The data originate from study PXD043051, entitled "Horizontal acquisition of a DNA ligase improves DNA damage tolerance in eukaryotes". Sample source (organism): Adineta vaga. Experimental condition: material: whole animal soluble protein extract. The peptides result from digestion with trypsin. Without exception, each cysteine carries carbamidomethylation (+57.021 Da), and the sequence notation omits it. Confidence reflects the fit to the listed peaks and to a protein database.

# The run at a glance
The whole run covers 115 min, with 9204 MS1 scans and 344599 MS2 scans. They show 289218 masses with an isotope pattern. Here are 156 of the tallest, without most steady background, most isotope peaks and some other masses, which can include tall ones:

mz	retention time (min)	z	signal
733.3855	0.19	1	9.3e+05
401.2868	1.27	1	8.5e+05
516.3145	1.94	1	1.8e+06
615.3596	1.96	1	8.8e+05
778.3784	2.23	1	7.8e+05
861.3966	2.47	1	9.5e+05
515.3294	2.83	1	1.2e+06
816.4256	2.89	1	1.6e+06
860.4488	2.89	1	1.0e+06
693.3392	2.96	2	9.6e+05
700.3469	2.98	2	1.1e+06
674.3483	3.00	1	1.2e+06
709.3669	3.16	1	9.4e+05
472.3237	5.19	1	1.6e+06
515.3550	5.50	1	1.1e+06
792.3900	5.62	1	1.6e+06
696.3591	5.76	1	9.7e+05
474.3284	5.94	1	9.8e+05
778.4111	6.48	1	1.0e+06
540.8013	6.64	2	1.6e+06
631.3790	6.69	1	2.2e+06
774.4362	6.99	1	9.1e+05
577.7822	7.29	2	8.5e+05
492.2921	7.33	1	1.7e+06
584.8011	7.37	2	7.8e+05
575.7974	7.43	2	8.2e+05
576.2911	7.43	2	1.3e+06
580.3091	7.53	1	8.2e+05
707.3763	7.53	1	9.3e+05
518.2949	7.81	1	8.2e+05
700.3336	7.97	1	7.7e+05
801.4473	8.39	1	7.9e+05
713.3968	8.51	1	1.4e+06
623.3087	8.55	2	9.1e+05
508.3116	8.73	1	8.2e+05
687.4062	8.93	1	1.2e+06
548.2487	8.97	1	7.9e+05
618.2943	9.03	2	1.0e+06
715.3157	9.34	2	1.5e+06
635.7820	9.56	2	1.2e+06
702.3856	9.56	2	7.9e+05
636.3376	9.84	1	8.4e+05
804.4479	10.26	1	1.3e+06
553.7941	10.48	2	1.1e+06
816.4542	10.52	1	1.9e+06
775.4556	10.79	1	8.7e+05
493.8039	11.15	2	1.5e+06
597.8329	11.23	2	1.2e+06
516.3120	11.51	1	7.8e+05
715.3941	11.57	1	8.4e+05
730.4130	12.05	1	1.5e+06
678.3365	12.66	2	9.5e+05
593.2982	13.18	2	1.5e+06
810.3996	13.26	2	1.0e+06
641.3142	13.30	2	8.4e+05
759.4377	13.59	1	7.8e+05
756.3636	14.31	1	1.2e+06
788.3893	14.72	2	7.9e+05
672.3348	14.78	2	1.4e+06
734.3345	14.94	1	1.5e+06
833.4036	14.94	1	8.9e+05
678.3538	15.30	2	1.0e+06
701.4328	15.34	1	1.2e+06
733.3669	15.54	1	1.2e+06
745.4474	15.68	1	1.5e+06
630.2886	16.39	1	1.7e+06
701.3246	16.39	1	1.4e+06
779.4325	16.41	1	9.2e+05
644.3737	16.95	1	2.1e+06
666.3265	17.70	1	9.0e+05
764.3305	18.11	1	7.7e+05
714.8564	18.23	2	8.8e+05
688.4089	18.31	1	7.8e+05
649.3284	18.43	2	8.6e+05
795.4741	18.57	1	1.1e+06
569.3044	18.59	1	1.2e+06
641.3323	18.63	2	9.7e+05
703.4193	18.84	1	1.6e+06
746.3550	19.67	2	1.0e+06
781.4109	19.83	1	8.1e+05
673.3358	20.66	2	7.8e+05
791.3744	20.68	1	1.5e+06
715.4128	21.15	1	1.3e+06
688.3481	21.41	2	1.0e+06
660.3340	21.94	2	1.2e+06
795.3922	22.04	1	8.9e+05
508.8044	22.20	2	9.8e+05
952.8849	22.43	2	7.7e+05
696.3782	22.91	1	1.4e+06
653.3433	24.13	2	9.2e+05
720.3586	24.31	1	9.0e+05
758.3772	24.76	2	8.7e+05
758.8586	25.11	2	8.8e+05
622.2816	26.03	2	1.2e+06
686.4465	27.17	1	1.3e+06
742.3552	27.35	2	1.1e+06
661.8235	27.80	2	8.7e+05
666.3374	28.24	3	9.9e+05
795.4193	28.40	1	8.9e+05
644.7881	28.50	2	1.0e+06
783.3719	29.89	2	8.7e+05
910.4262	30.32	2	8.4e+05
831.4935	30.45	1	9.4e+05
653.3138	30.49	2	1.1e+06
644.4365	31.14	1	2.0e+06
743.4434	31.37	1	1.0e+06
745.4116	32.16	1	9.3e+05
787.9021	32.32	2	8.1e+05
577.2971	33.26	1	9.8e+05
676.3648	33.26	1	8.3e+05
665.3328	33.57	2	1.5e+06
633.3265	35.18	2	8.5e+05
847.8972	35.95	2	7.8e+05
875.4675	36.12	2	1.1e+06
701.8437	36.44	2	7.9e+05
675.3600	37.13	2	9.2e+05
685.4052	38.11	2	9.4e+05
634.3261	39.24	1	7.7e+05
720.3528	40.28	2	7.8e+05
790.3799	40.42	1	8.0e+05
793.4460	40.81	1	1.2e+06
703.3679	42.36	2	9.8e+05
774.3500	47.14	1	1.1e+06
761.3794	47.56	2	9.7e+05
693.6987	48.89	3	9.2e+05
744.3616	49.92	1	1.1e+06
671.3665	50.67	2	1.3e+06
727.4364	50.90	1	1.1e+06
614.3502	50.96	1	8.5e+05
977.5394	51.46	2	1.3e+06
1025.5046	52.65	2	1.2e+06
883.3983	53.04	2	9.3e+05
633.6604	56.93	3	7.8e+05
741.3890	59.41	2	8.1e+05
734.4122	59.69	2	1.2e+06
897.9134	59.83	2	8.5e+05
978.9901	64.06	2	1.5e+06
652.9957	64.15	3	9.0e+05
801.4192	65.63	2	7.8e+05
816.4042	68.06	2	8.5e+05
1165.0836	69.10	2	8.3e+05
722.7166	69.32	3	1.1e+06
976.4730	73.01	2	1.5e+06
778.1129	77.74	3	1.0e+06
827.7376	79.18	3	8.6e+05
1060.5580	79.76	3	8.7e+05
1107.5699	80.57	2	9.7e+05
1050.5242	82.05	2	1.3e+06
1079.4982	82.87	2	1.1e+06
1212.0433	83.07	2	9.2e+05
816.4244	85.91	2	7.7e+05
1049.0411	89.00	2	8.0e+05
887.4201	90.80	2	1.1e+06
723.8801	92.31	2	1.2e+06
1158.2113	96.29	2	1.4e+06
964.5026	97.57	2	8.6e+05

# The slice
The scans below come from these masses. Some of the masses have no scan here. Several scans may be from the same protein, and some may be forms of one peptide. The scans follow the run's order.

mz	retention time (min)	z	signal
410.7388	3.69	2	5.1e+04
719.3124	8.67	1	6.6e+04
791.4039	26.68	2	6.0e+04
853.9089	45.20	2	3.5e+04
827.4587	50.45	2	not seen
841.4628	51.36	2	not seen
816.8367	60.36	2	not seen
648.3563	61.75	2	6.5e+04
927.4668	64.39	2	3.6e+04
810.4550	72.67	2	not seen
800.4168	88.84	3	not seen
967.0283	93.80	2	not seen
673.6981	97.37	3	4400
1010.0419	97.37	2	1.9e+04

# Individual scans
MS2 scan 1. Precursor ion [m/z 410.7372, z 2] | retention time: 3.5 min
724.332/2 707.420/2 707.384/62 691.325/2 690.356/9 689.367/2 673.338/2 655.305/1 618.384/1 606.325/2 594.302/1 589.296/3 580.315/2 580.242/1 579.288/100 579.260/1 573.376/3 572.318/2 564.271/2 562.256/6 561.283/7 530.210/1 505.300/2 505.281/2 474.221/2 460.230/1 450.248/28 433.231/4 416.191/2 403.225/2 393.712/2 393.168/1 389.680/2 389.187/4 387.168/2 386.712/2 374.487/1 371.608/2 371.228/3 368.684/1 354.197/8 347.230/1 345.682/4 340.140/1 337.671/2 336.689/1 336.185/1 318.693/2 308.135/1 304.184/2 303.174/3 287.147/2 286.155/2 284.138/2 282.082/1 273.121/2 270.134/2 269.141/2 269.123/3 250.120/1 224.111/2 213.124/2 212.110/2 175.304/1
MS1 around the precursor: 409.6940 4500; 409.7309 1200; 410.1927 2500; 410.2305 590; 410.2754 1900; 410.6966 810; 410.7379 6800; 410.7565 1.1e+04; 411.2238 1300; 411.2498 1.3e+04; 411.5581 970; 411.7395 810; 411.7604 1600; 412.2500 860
Labelled peaks: -
What it could be: not identified

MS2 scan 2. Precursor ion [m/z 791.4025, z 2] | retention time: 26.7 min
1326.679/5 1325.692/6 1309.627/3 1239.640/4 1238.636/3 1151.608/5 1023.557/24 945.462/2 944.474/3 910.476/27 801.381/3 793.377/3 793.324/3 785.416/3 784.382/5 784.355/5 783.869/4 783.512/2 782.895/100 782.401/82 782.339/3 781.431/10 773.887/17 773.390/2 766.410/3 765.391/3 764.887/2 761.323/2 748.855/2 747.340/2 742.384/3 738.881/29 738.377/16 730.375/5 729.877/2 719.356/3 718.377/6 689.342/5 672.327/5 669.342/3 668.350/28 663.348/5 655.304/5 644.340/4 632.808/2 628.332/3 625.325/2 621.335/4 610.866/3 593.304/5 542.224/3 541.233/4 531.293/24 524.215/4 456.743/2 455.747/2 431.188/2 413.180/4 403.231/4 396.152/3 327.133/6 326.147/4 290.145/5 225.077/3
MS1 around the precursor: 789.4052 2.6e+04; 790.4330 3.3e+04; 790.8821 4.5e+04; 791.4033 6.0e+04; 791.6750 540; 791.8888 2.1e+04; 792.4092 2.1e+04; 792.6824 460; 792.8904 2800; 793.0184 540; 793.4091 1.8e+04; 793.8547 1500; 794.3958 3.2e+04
Labelled peaks: 290.145 (y2+) | 326.147 (b3-H2O+) | 327.133 (b3-NH3+) | 403.231 (y3+) | 413.180 (b4-H2O+) | 431.188 (b4+) | 455.747 (y7++) | 531.293 (y4+) | 541.233 (b5-H2O+) | 542.224 (b5-NH3+) | 644.340 (a6+) | 655.304 (b6-NH3+) | 663.348 (y11++) | 668.350 (y5+) | 672.327 (b6+) | 718.377 (y12-H2O++) | 781.431 (y6+) | 782.401 (p-H2O++) | 782.895 (p-NH3++) | 784.355 (b7-NH3+) | 801.381 (b7+) | 910.476 (y7+) | 1023.557 (y8+) | 1151.608 (y9+) | 1238.636 (y10+) | 1239.640 (y10+ 13C) | 1325.692 (y11+)
What it could be:
1) QQSSQIEIHQLDR 99%
Source protein: Uncharacterized protein (XAT740_LOCUS16155, A0A814L4J5, Adineta ricciae)

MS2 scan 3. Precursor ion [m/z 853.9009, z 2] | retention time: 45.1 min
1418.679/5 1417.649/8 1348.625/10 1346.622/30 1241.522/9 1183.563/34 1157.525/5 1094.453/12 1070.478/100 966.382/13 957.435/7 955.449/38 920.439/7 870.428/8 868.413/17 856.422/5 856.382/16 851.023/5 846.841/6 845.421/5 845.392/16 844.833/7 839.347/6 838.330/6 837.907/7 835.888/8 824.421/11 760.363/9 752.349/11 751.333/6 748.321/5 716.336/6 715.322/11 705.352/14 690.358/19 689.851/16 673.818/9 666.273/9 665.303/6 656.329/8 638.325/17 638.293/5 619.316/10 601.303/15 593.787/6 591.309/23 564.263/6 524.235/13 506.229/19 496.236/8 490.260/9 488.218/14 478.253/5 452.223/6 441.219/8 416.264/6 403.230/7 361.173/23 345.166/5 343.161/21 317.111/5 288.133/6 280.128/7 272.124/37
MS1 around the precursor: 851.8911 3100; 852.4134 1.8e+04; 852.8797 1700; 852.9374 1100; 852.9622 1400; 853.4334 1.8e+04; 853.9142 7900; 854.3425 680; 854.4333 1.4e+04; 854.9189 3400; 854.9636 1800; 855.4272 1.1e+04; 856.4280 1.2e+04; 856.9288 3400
Labelled peaks: 272.124 (b3-H2O+) | 343.161 (b4-H2O+) | 361.173 (b4+) | 403.230 (y3+) | 490.260 (y4+) | 506.229 (b5-H2O+) | 524.235 (b5+) | 591.309 (y5+) | 619.316 (b6-H2O+) | 665.303 (y11-NH3++) | 673.818 (y11++) | 705.352 (y6+) | 752.349 (b7+) | 845.392 (p-NH3++) | 868.413 (y7+) | 955.449 (y8+) | 1070.478 (y9+) | 1183.563 (y10+) | 1346.622 (y11+) | 1417.649 (b13+)
What it could be:
1) STTAYLDSYNTSIDR 99%
Source protein: Uncharacterized protein (JYZ213_LOCUS5795, A0A813TPS2, Adineta steineri)

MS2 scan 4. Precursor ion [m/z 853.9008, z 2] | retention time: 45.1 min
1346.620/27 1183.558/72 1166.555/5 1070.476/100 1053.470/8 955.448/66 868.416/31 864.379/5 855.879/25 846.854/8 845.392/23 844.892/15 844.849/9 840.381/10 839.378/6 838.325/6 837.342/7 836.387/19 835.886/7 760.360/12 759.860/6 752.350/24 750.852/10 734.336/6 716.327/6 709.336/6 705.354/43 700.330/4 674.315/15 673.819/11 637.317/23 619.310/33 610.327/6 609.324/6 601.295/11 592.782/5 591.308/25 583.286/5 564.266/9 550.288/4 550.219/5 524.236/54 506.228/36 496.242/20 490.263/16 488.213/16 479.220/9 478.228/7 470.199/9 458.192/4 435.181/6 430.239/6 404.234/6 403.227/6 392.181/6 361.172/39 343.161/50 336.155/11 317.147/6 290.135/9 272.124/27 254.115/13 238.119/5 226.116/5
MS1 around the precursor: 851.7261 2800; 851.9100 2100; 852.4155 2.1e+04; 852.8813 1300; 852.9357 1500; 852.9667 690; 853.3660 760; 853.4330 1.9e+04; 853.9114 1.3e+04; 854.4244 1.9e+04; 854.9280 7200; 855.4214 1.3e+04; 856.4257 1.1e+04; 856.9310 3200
The same precursor as scan 3 and at about the same time. Shared peaks include scan 3's y5+, y6+, y7+, y8+, y9+, y10+, y11+ and y11++.
Labelled peaks: 272.124 (b3-H2O+) | 290.135 (b3+) | 336.155 (TAY internal) | 343.161 (b4-H2O+) | 361.172 (b4+) | 392.181 (YLD internal) | 403.227 (y3+) | 478.228 (y8++) | 490.263 (y4+) | 496.242 (a5+) | 506.228 (b5-H2O+) | 524.236 (b5+) | 583.286 (y10-H2O++) | 591.308 (y5+) | 609.324 (a6+) | 619.310 (b6-H2O+) | 637.317 (b6+) | 673.819 (y11++) | 674.315 (y11++ 13C) | 700.330 (y12-H2O++) | 705.354 (y6+) | 709.336 (y12++) | 734.336 (b7-H2O+) | 750.852 (y13-H2O++) | 752.350 (b7+) | 759.860 (y13++) | 839.378 (b8+) | 844.892 (p-H2O++) | 845.392 (p-NH3++) | 868.416 (y7+) | 955.448 (y8+) | 1070.476 (y9+) | 1183.558 (y10+) | 1346.620 (y11+)
What it could be:
1) STTAYLDSYNTSIDR 99%
Source protein: Uncharacterized protein (JYZ213_LOCUS5795, A0A813TPS2, Adineta steineri)

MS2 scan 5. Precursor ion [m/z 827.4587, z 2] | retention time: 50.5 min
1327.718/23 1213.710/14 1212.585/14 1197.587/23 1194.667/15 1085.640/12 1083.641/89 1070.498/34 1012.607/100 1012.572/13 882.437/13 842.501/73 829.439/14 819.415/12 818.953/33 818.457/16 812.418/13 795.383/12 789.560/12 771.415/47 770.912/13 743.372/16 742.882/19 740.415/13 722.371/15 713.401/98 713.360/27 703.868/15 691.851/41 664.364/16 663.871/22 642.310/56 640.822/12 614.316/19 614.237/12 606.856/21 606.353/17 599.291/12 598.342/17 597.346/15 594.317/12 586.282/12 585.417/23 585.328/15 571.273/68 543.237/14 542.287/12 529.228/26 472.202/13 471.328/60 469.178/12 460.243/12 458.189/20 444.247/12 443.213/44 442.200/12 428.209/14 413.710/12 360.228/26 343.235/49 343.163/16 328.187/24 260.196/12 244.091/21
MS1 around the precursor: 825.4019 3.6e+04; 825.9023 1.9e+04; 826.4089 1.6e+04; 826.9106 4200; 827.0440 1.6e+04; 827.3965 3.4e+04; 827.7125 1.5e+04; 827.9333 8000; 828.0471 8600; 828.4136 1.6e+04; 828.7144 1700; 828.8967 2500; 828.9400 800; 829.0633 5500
Labelled peaks: 244.091 (DQ internal) | 328.187 (b3+) | 343.163 (VDQ internal) | 343.235 (y3+) | 443.213 (b4+) | 458.189 (DVDQ internal) | 471.328 (y4+) | 571.273 (b5+) | 597.346 (y11-H2O++) | 606.353 (y11++) | 606.856 (y11++ 13C) | 614.316 (a6+) | 642.310 (b6+) | 663.871 (y12++) | 713.401 (y13++) | 770.912 (y14++) | 795.383 (b8-NH3+) | 812.418 (b8+) | 818.457 (p-H2O++) | 818.953 (p-NH3++) | 842.501 (y7+) | 1012.607 (y9+) | 1070.498 (b10+) | 1083.641 (y10+) | 1194.667 (y11-NH3+)
What it could be:
1) IDVDQAGLEEIKPVK 99%
Source protein: Uncharacterized protein (EDS130_LOCUS30599, A0A815E1L1, Adineta ricciae)

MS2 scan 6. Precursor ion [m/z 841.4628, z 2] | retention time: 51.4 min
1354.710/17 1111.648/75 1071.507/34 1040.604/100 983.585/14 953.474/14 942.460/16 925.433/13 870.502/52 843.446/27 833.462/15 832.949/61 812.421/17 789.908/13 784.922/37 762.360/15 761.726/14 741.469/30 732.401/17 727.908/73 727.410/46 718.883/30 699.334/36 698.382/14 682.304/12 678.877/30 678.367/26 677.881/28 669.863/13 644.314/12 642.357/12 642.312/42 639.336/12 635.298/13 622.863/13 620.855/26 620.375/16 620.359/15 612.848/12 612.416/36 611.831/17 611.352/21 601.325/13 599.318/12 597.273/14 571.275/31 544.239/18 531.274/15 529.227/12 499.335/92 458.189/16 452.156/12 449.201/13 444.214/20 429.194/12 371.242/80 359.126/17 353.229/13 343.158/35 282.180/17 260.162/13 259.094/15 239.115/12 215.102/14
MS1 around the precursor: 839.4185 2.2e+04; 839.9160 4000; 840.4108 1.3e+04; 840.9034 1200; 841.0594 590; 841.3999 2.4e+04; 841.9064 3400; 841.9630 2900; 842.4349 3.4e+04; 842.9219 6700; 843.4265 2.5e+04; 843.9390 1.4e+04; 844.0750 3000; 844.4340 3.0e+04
Compared with scan 5, this peptide measures about 28.01 Da heavier. The peaks in common include that scan's b5+, b6+ and b8+. Moved by the same mass, divided by the ion's charge: scan 5's y4+ to 499.335, y7+ to 870.502, y9+ to 1040.604, y10+ to 1111.648, y11++ to 620.359.
Labelled peaks: 215.102 (DV internal) | 259.094 (EE internal) | 458.189 (DVDQ internal) | 499.335 (y4+) | 571.275 (b5+) | 611.352 (y11-H2O++) | 611.831 (y11-NH3++) | 612.416 (y5+) | 620.359 (y11++) | 642.312 (b6+) | 677.881 (y12++) | 682.304 (b7-NH3+) | 699.334 (b7+) | 718.883 (y13-NH3++) | 727.410 (y13++) | 727.908 (y13++ 13C) | 741.469 (y6+) | 784.922 (y14++) | 812.421 (b8+) | 832.949 (p-NH3++) | 870.502 (y7+) | 983.585 (y8+) | 1040.604 (y9+) | 1111.648 (y10+) | 1354.710 (y12+)
What it could be:
1) IDVDQAGLEEIKPVK[Formyl] 80%
Source protein: Uncharacterized protein (EDS130_LOCUS30599, A0A815E1L1, Adineta ricciae), if the peptide is right

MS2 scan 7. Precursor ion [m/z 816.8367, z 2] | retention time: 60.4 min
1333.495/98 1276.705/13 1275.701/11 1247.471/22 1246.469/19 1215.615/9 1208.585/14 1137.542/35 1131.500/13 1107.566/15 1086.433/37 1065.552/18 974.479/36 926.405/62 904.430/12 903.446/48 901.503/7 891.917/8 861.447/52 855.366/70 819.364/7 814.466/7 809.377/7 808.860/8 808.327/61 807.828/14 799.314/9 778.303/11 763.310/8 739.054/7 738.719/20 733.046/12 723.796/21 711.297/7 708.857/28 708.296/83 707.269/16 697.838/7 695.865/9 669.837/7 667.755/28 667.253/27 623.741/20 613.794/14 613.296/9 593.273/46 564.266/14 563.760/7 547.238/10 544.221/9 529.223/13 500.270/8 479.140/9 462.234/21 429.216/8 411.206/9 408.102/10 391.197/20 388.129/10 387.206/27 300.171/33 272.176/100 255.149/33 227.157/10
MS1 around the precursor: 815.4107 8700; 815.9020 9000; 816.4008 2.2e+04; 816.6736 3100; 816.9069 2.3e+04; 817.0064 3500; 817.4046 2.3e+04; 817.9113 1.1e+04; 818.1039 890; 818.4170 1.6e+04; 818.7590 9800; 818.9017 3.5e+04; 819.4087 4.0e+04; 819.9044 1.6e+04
Labelled peaks: 272.176 (a2+) | 300.171 (b2+) | 387.206 (b3+) | 391.197 (y3+) | 408.102 (SCC internal) | 462.234 (y4+) | 479.140 (SCCA internal) | 529.223 (b4-H2O+) | 547.238 (b4+) | 593.273 (y5+) | 623.741 (y10++) | 667.253 (y11++) | 667.755 (y11++ 13C) | 707.269 (b5+) | 708.296 (y6+) | 723.796 (y12++) | 778.303 (b6+) | 807.828 (p-H2O++) | 808.327 (p-NH3++) | 855.366 (y7+) | 926.405 (y8+) | 1086.433 (y9+) | 1246.469 (y10+) | 1247.471 (y10+ 13C) | 1333.495 (y11+)
What it could be:
1) WISCCAFDMATDR 99%
Source protein: Uncharacterized protein (JYZ213_LOCUS5795, A0A813TPS2, Adineta steineri)

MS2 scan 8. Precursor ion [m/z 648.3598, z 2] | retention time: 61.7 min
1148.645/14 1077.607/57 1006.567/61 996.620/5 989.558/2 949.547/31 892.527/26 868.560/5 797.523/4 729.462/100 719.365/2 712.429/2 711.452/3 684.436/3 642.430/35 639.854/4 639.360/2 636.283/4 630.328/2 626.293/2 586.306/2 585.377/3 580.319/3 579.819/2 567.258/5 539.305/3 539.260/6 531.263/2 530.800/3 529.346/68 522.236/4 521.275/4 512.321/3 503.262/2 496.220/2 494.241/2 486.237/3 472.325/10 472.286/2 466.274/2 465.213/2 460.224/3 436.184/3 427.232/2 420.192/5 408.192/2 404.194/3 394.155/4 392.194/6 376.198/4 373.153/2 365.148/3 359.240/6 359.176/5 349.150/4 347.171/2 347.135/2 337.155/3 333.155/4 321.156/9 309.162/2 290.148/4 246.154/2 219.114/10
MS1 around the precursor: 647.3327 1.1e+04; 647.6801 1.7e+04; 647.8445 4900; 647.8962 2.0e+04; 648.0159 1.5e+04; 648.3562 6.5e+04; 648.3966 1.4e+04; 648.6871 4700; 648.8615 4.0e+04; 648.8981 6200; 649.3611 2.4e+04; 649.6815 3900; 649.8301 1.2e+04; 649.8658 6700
Labelled peaks: 219.114 (b2+) | 246.154 (y2+) | 290.148 (b3+) | 347.171 (b4+) | 349.150 (AGGY internal) | 359.240 (y3+) | 365.148 (GGYS internal) | 376.198 (a5+) | 404.194 (b5+) | 466.274 (y9-H2O++) | 472.325 (y4+) | 512.321 (y5-NH3+) | 529.346 (y5+) | 539.260 (a6+) | 539.305 (y11++) | 567.258 (b6+) | 636.283 (b7-H2O+) | 639.360 (p-H2O++) | 642.430 (y6+) | 711.452 (y7-H2O+) | 712.429 (y7-NH3+) | 729.462 (y7+) | 892.527 (y8+) | 949.547 (y9+) | 1006.567 (y10+) | 1077.607 (y11+) | 1148.645 (y12+)
What it could be:
1) FAAGGYSIGLIAR 99%
Source protein: Uncharacterized protein (IZO911_LOCUS14183, A0A814C1S6, Adineta steineri)
Apparently also in the isolation window: NAIQAVILVPTR, 2+, precursor 647.90. Ions: 427.232 (b4+) | 472.286 (y4+) | 585.377 (y5+) | 797.523 (y7+) | 868.560 (y8+) | 996.620 (y9+)

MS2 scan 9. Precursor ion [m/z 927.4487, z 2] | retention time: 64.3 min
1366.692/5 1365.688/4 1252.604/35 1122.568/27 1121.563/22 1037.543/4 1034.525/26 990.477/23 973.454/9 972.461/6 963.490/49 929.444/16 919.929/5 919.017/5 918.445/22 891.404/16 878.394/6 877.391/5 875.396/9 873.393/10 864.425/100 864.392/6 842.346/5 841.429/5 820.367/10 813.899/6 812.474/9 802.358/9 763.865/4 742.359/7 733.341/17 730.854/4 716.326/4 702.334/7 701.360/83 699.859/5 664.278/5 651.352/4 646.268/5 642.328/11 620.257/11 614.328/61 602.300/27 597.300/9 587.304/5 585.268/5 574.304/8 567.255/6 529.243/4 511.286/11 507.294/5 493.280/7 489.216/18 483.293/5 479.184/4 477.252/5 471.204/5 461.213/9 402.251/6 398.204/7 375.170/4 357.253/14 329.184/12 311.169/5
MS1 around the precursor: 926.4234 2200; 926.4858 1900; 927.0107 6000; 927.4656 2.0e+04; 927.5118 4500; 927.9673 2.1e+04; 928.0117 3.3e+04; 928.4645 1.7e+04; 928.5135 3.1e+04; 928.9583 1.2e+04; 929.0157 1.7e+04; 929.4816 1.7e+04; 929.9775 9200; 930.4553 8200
Labelled peaks: -
What it could be: no reliable match

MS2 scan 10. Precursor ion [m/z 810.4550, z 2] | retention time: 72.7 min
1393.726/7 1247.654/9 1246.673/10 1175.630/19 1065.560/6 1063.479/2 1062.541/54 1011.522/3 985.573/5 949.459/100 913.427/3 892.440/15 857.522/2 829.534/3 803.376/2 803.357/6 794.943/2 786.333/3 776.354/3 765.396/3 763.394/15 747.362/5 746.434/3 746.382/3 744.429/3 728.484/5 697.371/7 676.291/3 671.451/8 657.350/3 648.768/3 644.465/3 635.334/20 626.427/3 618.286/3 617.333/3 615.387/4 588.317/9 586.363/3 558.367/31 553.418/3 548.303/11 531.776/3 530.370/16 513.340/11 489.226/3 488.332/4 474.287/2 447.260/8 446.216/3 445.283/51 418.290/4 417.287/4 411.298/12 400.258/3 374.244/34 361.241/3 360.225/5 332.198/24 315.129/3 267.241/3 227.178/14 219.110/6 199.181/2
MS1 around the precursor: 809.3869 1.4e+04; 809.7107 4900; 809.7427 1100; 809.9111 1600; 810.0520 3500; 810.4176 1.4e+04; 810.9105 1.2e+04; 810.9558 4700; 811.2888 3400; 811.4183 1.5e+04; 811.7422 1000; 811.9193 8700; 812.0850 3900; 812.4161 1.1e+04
Labelled peaks: 199.181 (a2+) | 227.178 (b2+) | 315.129 (GEQ internal) | 332.198 (IFA internal) | 360.225 (y3+) | 374.244 (b3+) | 417.287 (a4+) | 445.283 (b4+) | 447.260 (y4+) | 530.370 (a5+) | 531.776 (y10++) | 548.303 (y5+) | 558.367 (b5+) | 588.317 (y11++) | 617.333 (y6-H2O+) | 635.334 (y6+) | 671.451 (b6+) | 697.371 (y13++) | 763.394 (y7+) | 857.522 (b8+) | 892.440 (y8+) | 949.459 (y9+) | 985.573 (b9+) | 1062.541 (y10+) | 1175.630 (y11+) | 1246.673 (y12+) | 1393.726 (y13+)
What it could be:
1) LIFALLGEQSTSNVK 99%
Source protein: Uncharacterized protein (XAT740_LOCUS16155, A0A814L4J5, Adineta ricciae)

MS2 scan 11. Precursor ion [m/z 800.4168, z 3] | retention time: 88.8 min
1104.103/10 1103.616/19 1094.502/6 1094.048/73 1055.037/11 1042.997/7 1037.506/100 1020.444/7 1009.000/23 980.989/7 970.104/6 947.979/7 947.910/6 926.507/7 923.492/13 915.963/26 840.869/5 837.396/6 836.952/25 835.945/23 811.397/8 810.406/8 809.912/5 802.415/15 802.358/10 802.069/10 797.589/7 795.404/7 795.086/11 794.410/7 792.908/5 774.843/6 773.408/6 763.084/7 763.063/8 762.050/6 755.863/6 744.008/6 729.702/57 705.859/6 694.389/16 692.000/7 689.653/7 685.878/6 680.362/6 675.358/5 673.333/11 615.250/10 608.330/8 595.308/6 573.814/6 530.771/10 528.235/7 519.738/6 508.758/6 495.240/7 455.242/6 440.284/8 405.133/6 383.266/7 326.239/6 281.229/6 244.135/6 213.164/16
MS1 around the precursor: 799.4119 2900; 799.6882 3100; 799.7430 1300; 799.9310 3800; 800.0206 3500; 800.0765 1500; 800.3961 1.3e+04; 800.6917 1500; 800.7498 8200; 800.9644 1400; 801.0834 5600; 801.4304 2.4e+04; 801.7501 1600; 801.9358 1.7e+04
Labelled peaks: 326.239 (b3+) | 383.266 (b4+) | 440.284 (b5+) | 729.702 (y20+++) | 794.410 (p-H2O+++) | 835.945 (y15++) | 915.963 (y16++) | 1009.000 (y18++) | 1037.506 (y19++) | 1094.048 (y20++)
What it could be:
1) LVIGGECPLSLWHLAMLSSSTK 90%
Source protein: Uncharacterized protein (JYZ213_LOCUS5795, A0A813TPS2, Adineta steineri)

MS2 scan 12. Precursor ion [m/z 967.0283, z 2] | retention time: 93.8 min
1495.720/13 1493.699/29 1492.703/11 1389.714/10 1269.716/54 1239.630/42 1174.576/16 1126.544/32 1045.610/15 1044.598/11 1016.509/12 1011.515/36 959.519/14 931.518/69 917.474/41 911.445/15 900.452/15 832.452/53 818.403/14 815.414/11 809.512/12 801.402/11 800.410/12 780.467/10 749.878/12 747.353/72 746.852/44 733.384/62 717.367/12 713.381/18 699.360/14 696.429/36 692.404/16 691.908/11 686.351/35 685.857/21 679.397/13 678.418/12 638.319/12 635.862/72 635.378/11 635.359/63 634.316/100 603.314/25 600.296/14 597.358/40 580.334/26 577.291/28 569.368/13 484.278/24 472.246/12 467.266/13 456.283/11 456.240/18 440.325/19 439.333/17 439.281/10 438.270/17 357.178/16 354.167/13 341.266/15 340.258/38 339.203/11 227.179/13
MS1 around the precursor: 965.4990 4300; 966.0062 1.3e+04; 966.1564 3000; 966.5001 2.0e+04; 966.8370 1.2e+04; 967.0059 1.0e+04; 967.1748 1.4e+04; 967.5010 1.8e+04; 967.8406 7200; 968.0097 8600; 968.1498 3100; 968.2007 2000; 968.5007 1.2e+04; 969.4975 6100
Labelled peaks: -
What it could be: unknown

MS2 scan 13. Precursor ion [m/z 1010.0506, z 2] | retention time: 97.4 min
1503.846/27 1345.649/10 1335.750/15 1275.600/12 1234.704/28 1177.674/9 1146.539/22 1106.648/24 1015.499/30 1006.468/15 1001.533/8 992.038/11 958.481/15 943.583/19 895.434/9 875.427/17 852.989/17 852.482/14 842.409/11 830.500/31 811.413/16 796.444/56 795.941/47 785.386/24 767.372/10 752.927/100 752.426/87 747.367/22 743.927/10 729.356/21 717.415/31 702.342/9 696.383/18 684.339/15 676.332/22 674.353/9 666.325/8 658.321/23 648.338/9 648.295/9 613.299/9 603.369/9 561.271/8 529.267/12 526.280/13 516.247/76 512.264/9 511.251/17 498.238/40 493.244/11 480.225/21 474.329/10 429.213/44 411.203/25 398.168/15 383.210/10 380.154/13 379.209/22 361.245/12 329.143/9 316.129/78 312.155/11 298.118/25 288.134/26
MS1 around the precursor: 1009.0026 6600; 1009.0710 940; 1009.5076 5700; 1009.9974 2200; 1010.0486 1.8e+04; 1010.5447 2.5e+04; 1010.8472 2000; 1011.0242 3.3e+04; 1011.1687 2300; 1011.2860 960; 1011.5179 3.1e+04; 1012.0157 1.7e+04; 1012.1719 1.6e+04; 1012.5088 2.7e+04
Labelled peaks: 288.134 (a2+) | 298.118 (b2-H2O+) | 316.129 (b2+) | 411.203 (b3-H2O+) | 429.213 (b3+) | 498.238 (b4-H2O+) | 516.247 (b4+) | 613.299 (b5+) | 666.325 (b6-H2O+) | 684.339 (b6+) | 752.426 (y14++) | 752.927 (y14++ 13C) | 767.372 (b7-H2O+) | 785.386 (b7+) | 795.941 (y15++) | 796.444 (y15++ 13C) | 842.409 (b8+) | 852.482 (y16++) | 852.989 (y16++ 13C) | 1001.533 (p-NH3++) | 1177.674 (y10+) | 1234.704 (y11+) | 1335.750 (y12+) | 1503.846 (y14+)
What it could be:
1) EWISPATGVYIINELVSK 90%
Source protein: Peptidase M14 domain-containing protein (BJG266_LOCUS12754, A0A814WCL8, Adineta steineri)
Apparently also in the isolation window: EQASLFAQMGFDGLFFGR, 2+, precursor 1010.99. Ions: 329.143 (b3+) | 379.209 (y3+) | 526.280 (y4+) | 676.332 (b6+) | 696.383 (y6+) | 747.367 (b7+) | 811.413 (y7+) | 875.427 (b8+) | 958.481 (y8+) | 1006.468 (b9+) | 1015.499 (y9+) | 1146.539 (y10+)

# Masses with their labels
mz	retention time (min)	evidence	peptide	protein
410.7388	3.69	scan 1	no label	-
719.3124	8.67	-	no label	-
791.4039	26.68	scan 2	QQSSQIEIHQLDR	Uncharacterized protein (A0A814L4J5)
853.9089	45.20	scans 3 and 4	STTAYLDSYNTSIDR	Uncharacterized protein (A0A813TPS2)
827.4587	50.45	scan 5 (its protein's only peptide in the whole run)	IDVDQAGLEEIKPVK	Uncharacterized protein (A0A815E1L1) (rests on one peptide)
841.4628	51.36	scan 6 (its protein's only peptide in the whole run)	IDVDQAGLEEIKPVK[Formyl] (uncertain)	Uncharacterized protein (A0A815E1L1), if the peptide is right (rests on one peptide)
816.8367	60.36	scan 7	WISCCAFDMATDR	Uncharacterized protein (A0A813TPS2)
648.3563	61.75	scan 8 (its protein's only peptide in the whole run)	FAAGGYSIGLIAR	Uncharacterized protein (A0A814C1S6) (rests on one peptide)
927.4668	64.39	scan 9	no label	-
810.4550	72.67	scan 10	LIFALLGEQSTSNVK	Uncharacterized protein (A0A814L4J5)
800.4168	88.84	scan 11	LVIGGECPLSLWHLAMLSSSTK	Uncharacterized protein (A0A813TPS2)
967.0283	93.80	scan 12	no label	-
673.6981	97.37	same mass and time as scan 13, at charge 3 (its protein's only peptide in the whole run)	EWISPATGVYIINELVSK	Peptidase M14 domain-containing protein (A0A814WCL8) (rests on one peptide)
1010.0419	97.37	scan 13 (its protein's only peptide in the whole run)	EWISPATGVYIINELVSK	Peptidase M14 domain-containing protein (A0A814WCL8) (rests on one peptide)

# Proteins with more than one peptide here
- Scans 2 and 10: 2 peptides of Uncharacterized protein (XAT740_LOCUS16155, A0A814L4J5, Adineta ricciae). These scans cover residues 365-379 and 769-781 of its 805 residues.
- Scans 3, 4, 7 and 11: 3 peptides of Uncharacterized protein (JYZ213_LOCUS5795, A0A813TPS2, Adineta steineri). These scans cover residues 3-17 and 301-335 of its 443 residues.